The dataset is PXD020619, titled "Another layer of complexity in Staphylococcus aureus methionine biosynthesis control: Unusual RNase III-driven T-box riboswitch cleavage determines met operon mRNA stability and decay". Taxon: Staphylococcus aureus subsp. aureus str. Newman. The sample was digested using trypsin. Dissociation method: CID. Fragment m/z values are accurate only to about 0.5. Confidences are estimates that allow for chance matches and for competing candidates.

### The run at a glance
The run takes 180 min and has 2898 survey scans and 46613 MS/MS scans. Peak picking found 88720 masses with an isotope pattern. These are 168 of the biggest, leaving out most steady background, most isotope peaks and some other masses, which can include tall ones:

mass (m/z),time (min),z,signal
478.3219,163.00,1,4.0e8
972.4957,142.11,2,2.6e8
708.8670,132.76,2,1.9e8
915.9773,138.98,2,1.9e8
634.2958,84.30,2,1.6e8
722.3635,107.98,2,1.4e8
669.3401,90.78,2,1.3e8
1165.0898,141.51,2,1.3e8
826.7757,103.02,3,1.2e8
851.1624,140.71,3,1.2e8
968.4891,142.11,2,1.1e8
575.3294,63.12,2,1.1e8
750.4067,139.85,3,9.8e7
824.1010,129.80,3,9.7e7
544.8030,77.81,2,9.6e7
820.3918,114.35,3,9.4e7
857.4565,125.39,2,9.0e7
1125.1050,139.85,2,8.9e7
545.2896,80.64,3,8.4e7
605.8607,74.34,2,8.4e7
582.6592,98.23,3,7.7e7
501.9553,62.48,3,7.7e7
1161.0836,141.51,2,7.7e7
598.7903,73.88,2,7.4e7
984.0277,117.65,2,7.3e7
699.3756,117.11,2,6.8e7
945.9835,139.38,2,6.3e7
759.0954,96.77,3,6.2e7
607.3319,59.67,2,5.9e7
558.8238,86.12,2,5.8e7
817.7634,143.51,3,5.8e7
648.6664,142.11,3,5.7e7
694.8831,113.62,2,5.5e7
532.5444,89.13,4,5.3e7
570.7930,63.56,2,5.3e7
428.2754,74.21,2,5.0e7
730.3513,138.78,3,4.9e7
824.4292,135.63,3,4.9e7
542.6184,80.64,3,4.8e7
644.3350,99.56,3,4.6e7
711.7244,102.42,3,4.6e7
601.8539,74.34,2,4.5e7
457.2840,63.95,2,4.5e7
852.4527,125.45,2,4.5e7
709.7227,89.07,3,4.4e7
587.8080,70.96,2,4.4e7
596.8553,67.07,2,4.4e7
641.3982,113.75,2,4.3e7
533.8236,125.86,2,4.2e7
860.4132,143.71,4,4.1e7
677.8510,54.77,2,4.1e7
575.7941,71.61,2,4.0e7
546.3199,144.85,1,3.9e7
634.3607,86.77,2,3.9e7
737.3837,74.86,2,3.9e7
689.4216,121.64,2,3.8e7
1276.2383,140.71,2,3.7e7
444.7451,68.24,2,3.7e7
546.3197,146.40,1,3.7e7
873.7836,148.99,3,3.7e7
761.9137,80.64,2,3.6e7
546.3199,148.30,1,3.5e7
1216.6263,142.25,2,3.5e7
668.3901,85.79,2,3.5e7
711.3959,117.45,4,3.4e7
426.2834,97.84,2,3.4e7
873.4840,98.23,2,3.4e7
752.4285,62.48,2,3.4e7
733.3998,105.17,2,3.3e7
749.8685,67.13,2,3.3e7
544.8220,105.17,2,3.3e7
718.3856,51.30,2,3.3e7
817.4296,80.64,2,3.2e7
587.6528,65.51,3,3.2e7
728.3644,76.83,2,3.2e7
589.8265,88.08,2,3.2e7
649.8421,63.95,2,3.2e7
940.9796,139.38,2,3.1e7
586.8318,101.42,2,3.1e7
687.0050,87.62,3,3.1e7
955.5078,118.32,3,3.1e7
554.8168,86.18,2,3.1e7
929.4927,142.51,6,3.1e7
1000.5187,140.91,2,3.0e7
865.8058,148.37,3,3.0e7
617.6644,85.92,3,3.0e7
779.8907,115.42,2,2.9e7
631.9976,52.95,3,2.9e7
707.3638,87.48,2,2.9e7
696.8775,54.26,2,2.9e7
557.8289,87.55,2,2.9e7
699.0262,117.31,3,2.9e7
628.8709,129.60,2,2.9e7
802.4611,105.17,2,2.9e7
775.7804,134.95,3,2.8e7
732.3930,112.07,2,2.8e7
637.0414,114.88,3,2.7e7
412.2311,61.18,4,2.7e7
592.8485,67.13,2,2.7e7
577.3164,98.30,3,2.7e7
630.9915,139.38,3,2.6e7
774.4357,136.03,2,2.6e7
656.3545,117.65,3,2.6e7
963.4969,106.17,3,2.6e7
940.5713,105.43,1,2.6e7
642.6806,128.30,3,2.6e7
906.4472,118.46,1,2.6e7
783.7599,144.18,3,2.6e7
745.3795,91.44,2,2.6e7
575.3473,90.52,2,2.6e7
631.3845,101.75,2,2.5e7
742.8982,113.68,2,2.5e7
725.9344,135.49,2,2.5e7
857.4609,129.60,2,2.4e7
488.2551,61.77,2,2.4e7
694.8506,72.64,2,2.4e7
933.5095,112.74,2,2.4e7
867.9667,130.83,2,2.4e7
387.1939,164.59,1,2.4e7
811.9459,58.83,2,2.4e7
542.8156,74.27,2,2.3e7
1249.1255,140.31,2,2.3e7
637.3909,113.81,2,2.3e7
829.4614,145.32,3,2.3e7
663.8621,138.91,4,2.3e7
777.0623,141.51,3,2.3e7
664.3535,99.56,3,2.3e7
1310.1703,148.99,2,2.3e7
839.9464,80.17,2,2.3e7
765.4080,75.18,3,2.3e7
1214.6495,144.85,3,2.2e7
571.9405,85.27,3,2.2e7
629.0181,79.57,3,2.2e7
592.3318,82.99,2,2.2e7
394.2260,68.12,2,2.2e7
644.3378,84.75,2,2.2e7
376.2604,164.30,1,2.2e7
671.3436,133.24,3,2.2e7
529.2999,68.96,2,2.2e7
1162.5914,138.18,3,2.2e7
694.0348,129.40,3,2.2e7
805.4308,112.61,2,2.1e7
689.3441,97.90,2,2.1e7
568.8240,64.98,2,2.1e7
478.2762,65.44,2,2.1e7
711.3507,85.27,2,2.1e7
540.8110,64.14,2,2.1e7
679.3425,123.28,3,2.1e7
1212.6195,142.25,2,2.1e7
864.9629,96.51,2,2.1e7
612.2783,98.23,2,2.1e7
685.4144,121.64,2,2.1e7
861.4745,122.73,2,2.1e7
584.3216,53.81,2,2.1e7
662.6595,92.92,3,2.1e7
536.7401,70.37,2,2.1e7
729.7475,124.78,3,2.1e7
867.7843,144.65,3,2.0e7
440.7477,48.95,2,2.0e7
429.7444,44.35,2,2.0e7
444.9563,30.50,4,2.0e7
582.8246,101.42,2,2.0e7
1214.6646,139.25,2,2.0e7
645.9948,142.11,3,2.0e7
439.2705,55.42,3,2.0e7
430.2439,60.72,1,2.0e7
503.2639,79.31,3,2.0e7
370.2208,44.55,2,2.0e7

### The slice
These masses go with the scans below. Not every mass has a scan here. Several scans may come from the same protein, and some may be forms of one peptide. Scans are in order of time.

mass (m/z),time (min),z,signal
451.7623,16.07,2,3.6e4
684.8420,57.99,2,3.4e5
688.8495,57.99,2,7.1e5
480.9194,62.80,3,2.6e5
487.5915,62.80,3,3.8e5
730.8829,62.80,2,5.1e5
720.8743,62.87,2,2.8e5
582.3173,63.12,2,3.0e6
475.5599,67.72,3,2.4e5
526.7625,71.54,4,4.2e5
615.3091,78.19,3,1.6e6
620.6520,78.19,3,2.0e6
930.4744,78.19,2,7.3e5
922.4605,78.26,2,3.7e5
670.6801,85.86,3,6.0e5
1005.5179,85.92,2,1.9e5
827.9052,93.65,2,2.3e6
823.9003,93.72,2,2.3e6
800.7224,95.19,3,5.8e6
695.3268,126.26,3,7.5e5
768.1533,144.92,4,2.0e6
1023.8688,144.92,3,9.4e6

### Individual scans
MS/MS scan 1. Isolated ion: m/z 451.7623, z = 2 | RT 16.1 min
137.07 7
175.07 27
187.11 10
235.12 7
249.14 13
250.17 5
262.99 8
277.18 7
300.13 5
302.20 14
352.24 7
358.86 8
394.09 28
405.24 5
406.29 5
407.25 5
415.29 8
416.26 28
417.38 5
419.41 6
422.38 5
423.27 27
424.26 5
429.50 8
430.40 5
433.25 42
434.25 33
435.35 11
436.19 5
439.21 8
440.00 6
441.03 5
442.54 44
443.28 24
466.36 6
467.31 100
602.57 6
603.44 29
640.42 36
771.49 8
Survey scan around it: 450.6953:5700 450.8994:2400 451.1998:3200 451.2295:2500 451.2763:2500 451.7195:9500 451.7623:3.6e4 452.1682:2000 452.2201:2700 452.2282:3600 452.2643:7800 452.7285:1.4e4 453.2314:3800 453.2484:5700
Matched peaks: 467.31: y4, 442.54: parent-18(2+), 603.44: y5, 302.20: y5(2+), 187.11: b2, 358.86: y6(2+), 352.24: y3-18, 419.41: b4-17, 300.13: b3
Interpretation: DAIK[+8.0142]PGQR[+10.0083]
Certainty: secure

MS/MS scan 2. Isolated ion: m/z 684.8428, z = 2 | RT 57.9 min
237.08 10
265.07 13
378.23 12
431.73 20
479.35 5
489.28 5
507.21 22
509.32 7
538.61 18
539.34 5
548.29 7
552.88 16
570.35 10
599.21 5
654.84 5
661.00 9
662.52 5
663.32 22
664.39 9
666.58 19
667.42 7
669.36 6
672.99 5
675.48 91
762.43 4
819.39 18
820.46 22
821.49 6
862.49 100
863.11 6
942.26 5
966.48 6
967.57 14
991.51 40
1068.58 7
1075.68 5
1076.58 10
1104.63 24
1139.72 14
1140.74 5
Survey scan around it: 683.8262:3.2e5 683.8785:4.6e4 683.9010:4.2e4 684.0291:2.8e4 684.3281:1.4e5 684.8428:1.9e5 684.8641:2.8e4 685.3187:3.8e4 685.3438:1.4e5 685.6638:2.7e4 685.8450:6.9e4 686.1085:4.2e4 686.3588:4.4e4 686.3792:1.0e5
Matched peaks: 862.49: y7, 675.48: parent-18(2+), 991.51: y8, 1104.63: y9, 507.21: b4, 431.73: y7(2+), 552.88: y9(2+), 265.07: b2, 378.23: b3, 237.08: a2, 509.32: y4, 489.28: b4-18, 479.35: a4
Interpretation: TYIEPQQFQSK
Certainty: probable

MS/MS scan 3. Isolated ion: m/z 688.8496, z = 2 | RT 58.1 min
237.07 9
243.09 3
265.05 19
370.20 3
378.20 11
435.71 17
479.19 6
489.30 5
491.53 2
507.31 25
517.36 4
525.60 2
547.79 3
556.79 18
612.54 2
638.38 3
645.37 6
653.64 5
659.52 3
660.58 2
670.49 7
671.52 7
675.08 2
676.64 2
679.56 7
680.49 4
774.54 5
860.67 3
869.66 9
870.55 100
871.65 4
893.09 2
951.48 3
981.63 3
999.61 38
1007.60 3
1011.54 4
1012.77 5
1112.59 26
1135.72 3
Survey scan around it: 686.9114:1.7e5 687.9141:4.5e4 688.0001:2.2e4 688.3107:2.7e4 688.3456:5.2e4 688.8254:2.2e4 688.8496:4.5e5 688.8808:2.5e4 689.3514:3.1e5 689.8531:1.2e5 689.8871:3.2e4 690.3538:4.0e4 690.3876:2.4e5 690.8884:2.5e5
Against scan 2, the neutral mass is about 8.01 Da heavier. The peaks in common include that scan's b2, b3 and b4. Shifted by that mass, divided by the ion's charge: that scan's y4 to 517.36, y7 to 870.55, y7(2+) to 435.71, y8 to 999.61, y9 to 1112.59.
Matched peaks: 870.55: y7, 999.61: y8, 1112.59: y9, 507.31: b4, 265.05: b2, 556.79: y9(2+), 435.71: y7(2+), 378.20: b3, 237.07: a2, 479.19: a4, 645.37: y5, 489.30: b4-18, 871.65: y7 isotope, 517.36: y4, 370.20: y3, 1135.72: b9, 638.38: y10(2+), 981.63: y8-18, 1007.60: b8
Interpretation: TYIEPQQFQSK[+8.0142]
Certainty: secure

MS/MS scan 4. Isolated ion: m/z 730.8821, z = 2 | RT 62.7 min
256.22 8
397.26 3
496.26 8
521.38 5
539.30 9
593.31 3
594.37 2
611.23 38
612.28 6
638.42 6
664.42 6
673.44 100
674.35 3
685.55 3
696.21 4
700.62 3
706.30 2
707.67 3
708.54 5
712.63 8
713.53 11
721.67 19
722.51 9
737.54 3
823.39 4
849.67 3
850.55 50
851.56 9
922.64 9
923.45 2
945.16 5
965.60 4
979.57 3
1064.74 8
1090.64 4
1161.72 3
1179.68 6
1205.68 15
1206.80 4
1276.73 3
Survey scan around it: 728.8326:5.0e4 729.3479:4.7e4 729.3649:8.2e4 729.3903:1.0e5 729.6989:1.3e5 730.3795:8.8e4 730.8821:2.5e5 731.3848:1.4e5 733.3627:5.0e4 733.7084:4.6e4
Matched peaks: 673.44: y12(2+), 850.55: y8, 611.23: b5, 721.67: parent-18(2+), 1205.68: b11, 539.30: y5, 851.56: y8 isotope, 922.64: b8, 256.22: y2, 1064.74: y10, 496.26: b4, 1179.68: y11, 612.28: b5 isotope, 638.42: y6, 664.42: y12-18(2+), 521.38: y5-18, 823.39: b7, 1206.80: b11 isotope, 965.60: y9, 593.31: b5-18, 397.26: b3, 1161.72: y11-18, 737.54: y7, 1276.73: b12, 979.57: b9, 706.30: b6-18, 923.45: b8 isotope
Interpretation: DR[+10.0083]DVDIVVGPEAR[+10.0083]
Certainty: secure

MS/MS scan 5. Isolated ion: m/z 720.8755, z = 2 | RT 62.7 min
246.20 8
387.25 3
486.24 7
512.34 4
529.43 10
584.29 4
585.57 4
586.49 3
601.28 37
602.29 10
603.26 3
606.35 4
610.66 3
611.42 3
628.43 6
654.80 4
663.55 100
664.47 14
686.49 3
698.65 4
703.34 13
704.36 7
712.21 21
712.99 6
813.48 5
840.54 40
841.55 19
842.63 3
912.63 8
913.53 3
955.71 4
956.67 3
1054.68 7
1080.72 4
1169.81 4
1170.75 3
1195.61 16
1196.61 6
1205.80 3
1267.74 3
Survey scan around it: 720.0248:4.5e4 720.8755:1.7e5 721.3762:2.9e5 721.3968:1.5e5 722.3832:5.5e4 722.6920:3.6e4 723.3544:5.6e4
Matched peaks: 663.55: y12(2+), 840.54: y8, 601.28: b5, 712.21: parent-18(2+), 841.55: y8 isotope, 1195.61: b11, 602.29: b5 isotope, 529.43: y5, 912.63: b8, 246.20: y2, 486.24: b4, 1054.68: y10, 1196.61: b11 isotope, 628.43: y6, 813.48: b7, 584.29: b5-17, 1169.81: y11, 955.71: y9, 512.34: y5-17, 585.57: y11(2+), 1170.75: y11 isotope, 611.42: y6-17, 686.49: a6, 387.25: b3, 913.53: b8 isotope, 956.67: y9 isotope
Interpretation: DRDVDIVVGPEAR
Certainty: secure

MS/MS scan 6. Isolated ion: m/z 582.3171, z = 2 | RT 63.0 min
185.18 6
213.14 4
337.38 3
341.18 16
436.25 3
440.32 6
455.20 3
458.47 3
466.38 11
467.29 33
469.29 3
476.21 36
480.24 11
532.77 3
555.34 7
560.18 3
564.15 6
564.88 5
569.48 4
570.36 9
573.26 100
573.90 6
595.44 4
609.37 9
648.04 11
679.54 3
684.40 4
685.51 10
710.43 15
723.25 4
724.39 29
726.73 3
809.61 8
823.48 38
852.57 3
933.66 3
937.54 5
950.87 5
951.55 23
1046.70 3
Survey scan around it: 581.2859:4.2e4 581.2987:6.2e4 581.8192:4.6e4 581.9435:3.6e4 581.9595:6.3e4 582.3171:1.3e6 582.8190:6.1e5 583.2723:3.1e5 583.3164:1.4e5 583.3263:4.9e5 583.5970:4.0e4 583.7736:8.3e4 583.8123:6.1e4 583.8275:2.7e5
Matched peaks: -
Interpretation: not identified

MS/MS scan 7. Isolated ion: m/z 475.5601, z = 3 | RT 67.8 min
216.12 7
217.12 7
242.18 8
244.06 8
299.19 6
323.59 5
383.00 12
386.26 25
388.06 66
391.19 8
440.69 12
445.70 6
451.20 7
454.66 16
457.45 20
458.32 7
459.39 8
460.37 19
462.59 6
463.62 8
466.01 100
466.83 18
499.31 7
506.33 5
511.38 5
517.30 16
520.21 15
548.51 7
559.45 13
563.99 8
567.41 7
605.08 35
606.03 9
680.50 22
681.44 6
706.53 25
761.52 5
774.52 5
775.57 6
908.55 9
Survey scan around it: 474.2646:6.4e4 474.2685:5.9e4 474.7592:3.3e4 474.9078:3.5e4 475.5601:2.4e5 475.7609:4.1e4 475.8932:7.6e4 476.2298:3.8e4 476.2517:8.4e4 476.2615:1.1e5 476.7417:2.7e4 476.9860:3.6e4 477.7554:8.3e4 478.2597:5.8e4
Matched peaks: 386.26: y4, 517.30: y5, 454.66: b7(2+), 520.21: b8(2+), 908.55: b7, 242.18: y2, 563.99: b9(2+), 499.31: y5-18, 299.19: y3, 761.52: b6, 511.38: b8-18(2+)
Interpretation: YPHVTYFMSGGR[+10.0083]
Certainty: favoured

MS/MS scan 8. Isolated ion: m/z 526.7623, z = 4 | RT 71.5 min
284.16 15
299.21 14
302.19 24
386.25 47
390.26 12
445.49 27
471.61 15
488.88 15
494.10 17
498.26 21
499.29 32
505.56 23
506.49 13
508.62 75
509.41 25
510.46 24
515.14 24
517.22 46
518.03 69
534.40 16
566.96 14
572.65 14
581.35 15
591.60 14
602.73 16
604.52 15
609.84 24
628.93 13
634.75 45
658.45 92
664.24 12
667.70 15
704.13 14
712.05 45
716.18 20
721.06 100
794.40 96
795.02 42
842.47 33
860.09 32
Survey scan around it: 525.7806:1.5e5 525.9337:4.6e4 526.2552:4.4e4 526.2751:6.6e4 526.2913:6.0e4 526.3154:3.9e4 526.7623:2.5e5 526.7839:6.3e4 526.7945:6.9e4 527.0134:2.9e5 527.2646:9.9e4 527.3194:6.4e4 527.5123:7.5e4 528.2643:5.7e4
Matched peaks: 721.06: b12(2+), 794.40: b13(2+), 386.25: y4, 517.22: y5, 860.09: b14(2+), 299.21: y3, 664.24: y6
Interpretation: IAETEK[+8.0142]YPHVTYFMSGGR[+10.0083]
Certainty: uncertain

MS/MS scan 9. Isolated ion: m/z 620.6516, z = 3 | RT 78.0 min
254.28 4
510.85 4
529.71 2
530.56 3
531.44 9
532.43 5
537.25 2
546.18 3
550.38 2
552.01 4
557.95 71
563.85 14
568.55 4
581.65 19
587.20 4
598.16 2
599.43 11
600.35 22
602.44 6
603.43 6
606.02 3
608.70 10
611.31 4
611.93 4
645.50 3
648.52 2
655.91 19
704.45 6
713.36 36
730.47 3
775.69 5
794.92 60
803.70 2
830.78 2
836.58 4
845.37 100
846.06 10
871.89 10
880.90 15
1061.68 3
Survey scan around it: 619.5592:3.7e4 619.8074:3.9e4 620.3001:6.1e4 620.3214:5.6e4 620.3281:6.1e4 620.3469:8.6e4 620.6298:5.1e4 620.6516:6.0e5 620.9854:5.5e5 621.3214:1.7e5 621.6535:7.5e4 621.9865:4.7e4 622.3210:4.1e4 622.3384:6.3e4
Matched peaks: 845.37: y14(2+), 794.92: y13(2+), 713.36: y12(2+), 600.35: y5-17, 655.91: y11(2+), 880.90: y15(2+), 599.43: y10(2+), 871.89: y15-18(2+), 531.44: y9(2+), 1061.68: y9, 546.18: y4, 730.47: b13-18(2+), 550.38: b5
Interpretation: VATYDLK[+8.0142]PEMSAYEVK[+8.0142]
Certainty: secure

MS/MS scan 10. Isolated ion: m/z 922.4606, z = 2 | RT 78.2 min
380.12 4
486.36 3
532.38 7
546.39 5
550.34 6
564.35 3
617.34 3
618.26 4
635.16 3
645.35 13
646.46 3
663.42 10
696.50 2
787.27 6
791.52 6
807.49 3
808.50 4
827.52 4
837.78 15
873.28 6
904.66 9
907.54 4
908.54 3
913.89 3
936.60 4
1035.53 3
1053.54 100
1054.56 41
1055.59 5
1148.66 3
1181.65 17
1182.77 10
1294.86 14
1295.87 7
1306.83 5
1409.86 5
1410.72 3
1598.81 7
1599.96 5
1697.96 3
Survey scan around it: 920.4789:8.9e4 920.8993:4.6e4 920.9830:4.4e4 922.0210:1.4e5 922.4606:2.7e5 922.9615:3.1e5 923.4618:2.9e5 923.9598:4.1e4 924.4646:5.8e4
Matched peaks: 1053.54: y9, 1054.56: y9 isotope, 1181.65: y10, 837.78: y14(2+), 1294.86: y11, 645.35: b6-18, 1182.77: y10 isotope, 663.42: b6, 1598.81: b14, 532.38: b5-18, 1295.87: y11 isotope, 550.34: b5, 791.52: b7, 1409.86: y12, 1306.83: b12, 1599.96: b14 isotope, 827.52: y7, 1035.53: y9-18, 1148.66: b10, 1697.96: b15, 1410.72: y12 isotope, 646.46: b6-18 isotope, 696.50: y6
Interpretation: VATYDLKPEMSAYEVK
Certainty: secure

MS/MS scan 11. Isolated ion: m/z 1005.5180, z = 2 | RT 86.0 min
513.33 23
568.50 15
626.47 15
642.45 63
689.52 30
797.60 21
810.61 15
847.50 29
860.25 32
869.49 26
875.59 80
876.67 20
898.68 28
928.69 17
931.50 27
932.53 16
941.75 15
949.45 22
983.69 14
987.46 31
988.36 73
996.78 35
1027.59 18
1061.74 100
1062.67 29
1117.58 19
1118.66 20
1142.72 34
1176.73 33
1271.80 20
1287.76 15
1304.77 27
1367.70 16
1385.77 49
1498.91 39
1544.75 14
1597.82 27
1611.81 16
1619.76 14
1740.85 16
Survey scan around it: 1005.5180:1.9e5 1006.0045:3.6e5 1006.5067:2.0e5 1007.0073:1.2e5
Matched peaks: 1061.74: y9, 875.59: y8, 642.45: y6, 996.78: parent-18(2+), 1176.73: y10, 860.25: y15(2+), 1062.67: y9 isotope, 931.50: b8-18, 1304.77: y11, 949.45: b8, 876.67: y8 isotope, 1117.58: b9-18, 928.69: b16(2+), 932.53: b8-18 isotope, 1287.76: y11-17, 941.75: y16(2+), 810.61: y14(2+), 1619.76: y14
Interpretation: QYVSEVQDWPK[+8.0142]PGVSFK[+8.0142]
Certainty: secure

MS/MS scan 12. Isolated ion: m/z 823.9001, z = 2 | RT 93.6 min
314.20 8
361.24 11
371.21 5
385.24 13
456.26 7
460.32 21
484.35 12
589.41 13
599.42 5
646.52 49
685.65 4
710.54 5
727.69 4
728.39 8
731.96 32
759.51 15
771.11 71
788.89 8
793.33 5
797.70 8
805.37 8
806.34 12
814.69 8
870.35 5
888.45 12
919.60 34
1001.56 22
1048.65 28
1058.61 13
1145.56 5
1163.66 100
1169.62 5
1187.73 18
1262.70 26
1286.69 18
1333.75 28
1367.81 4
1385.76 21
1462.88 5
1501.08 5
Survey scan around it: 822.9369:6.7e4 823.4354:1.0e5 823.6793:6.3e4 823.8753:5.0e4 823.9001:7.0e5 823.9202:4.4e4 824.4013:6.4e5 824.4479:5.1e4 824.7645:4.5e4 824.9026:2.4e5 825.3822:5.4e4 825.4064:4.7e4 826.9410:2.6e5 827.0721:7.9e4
Matched peaks: 1163.66: y10, 646.52: y6, 919.60: y8, 731.96: y13(2+), 1048.65: y9, 1333.75: y12, 1262.70: y11, 1001.56: b9, 1385.76: b13, 460.32: y4 or y8(2+), 1286.69: b12, 1187.73: b11, 759.51: y7, 385.24: b4, 589.41: y5, 1058.61: b10, 484.35: b5, 888.45: b8, 361.24: y3, 314.20: b3, 728.39: b7, 456.26: a5, 870.35: b8-18, 371.21: y7-18(2+), 1145.56: y10-18, 1462.88: y13, 599.42: b6, 710.54: b7-18, 1169.62: b11-18, 1367.81: b13-18
Interpretation: AIEAVDEC[+57.0215]LGEVVDK
Certainty: secure

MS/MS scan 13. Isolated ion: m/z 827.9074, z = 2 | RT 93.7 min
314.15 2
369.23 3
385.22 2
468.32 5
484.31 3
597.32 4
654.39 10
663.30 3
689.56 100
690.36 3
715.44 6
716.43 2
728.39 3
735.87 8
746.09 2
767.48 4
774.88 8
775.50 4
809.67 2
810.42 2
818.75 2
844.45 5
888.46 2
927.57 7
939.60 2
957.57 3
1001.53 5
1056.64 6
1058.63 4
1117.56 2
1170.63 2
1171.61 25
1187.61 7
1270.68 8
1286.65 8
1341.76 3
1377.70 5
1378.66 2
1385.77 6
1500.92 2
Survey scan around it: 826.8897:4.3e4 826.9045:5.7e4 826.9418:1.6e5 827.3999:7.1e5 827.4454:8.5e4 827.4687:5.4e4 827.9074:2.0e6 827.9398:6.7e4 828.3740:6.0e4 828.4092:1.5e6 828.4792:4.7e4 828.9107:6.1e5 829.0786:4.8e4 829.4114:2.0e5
Relative to scan 12, this peptide measures about 8.01 Da heavier. Recurring here: that scan's b5, b7, b8, b9, b10, b11, b12 and b13. Moved by the same mass: scan 12's y3 to 369.23, y5 to 597.32, y6 to 654.39, y7 to 767.48, y8 to 927.57.
Matched peaks: 1171.61: y10, 654.39: y6, 1270.68: y11, 735.87: y13(2+), 1286.65: b12, 1187.61: b11, 927.57: y8, 1385.77: b13, 1056.64: y9, 468.32: y4, 1001.53: b9, 767.48: y7, 597.32: y5, 1058.63: b10, 369.23: y3, 728.39: b7, 1341.76: y12, 484.31: b5, 385.22: b4, 1500.92: b14, 888.46: b8, 314.15: b3
Interpretation: AIEAVDEC[+57.0215]LGEVVDK[+8.0142]
Certainty: secure

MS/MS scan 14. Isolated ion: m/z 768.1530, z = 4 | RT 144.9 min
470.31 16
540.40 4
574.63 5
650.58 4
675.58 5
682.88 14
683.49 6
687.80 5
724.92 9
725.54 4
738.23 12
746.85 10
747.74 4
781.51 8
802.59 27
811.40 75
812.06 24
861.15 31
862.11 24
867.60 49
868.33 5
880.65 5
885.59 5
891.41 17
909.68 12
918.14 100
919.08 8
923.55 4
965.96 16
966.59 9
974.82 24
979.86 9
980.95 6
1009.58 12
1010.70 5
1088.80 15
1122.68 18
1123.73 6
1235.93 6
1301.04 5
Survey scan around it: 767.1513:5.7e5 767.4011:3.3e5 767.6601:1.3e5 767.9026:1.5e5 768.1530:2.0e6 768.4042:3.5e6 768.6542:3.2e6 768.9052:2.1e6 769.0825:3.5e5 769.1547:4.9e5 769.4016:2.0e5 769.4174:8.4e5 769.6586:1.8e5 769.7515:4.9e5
Matched peaks: 918.14: y16(2+), 811.40: y14(2+), 867.60: y23(3+), 861.15: y15(2+), 802.59: y14-18(2+), 974.82: y17(2+), 1122.68: b11, 891.41: y24(3+), 470.31: b5, 1088.80: y19(2+), 682.88: y12(2+), 1009.58: b10, 746.85: y13(2+), 966.59: b18(2+), 724.92: b14(2+), 781.51: b8, 1235.93: b12, 1123.73: b11 isotope, 687.80: y18(3+), 574.63: y15(3+), 1010.70: b10 isotope
Interpretation: LGDLAPTLLDLLNVEQPEDMTGESLIK[+8.0142]H
Certainty: probable

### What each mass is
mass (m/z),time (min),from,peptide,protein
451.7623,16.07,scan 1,DAIK[+8.0142]PGQR[+10.0083],apt
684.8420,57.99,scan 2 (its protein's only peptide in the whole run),TYIEPQQFQSK,Ribonuclease BN (A0A0H3K978) (rests on one peptide)
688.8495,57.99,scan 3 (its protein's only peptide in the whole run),TYIEPQQFQSK[+8.0142],Ribonuclease BN (A0A0H3K978) (rests on one peptide)
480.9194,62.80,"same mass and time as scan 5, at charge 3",DRDVDIVVGPEAR,apt
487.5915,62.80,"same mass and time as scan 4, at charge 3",DR[+10.0083]DVDIVVGPEAR[+10.0083],apt
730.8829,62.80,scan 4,DR[+10.0083]DVDIVVGPEAR[+10.0083],apt
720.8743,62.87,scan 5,DRDVDIVVGPEAR,apt
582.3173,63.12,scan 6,unlabelled,-
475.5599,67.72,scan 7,YPHVTYFMSGGR[+10.0083] (uncertain),"gpmI, if the peptide is right"
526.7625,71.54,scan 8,IAETEK[+8.0142]YPHVTYFMSGGR[+10.0083] (uncertain),"gpmI, if the peptide is right"
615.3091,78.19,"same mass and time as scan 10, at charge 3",VATYDLKPEMSAYEVK,gpmI
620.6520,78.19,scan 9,VATYDLK[+8.0142]PEMSAYEVK[+8.0142],gpmI
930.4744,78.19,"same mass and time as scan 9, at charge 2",VATYDLK[+8.0142]PEMSAYEVK[+8.0142],gpmI
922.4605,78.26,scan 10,VATYDLKPEMSAYEVK,gpmI
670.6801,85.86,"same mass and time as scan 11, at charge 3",QYVSEVQDWPK[+8.0142]PGVSFK[+8.0142],apt
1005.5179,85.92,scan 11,QYVSEVQDWPK[+8.0142]PGVSFK[+8.0142],apt
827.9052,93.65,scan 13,AIEAVDEC[+57.0215]LGEVVDK[+8.0142],gpmI
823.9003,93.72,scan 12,AIEAVDEC[+57.0215]LGEVVDK,gpmI
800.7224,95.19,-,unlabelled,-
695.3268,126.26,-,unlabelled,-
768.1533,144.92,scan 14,LGDLAPTLLDLLNVEQPEDMTGESLIK[+8.0142]H,gpmI
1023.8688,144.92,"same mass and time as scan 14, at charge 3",LGDLAPTLLDLLNVEQPEDMTGESLIK[+8.0142]H,gpmI

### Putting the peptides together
- Scans 1, 4, 5 and 11: 3 peptides of Adenine phosphoribosyltransferase (apt, A6QHH7). These scans cover residues 5-21, 46-58 and 106-113 of its 172 residues.
- Scans 9, 10, 12, 13 and 14: 3 peptides of 2,3-bisphosphoglycerate-independent phosphoglycerate mutase (gpmI, P64269). These scans cover residues 359-374, 411-425 and 478-505 of its 505 residues. Scans 7 and 8 may belong here too.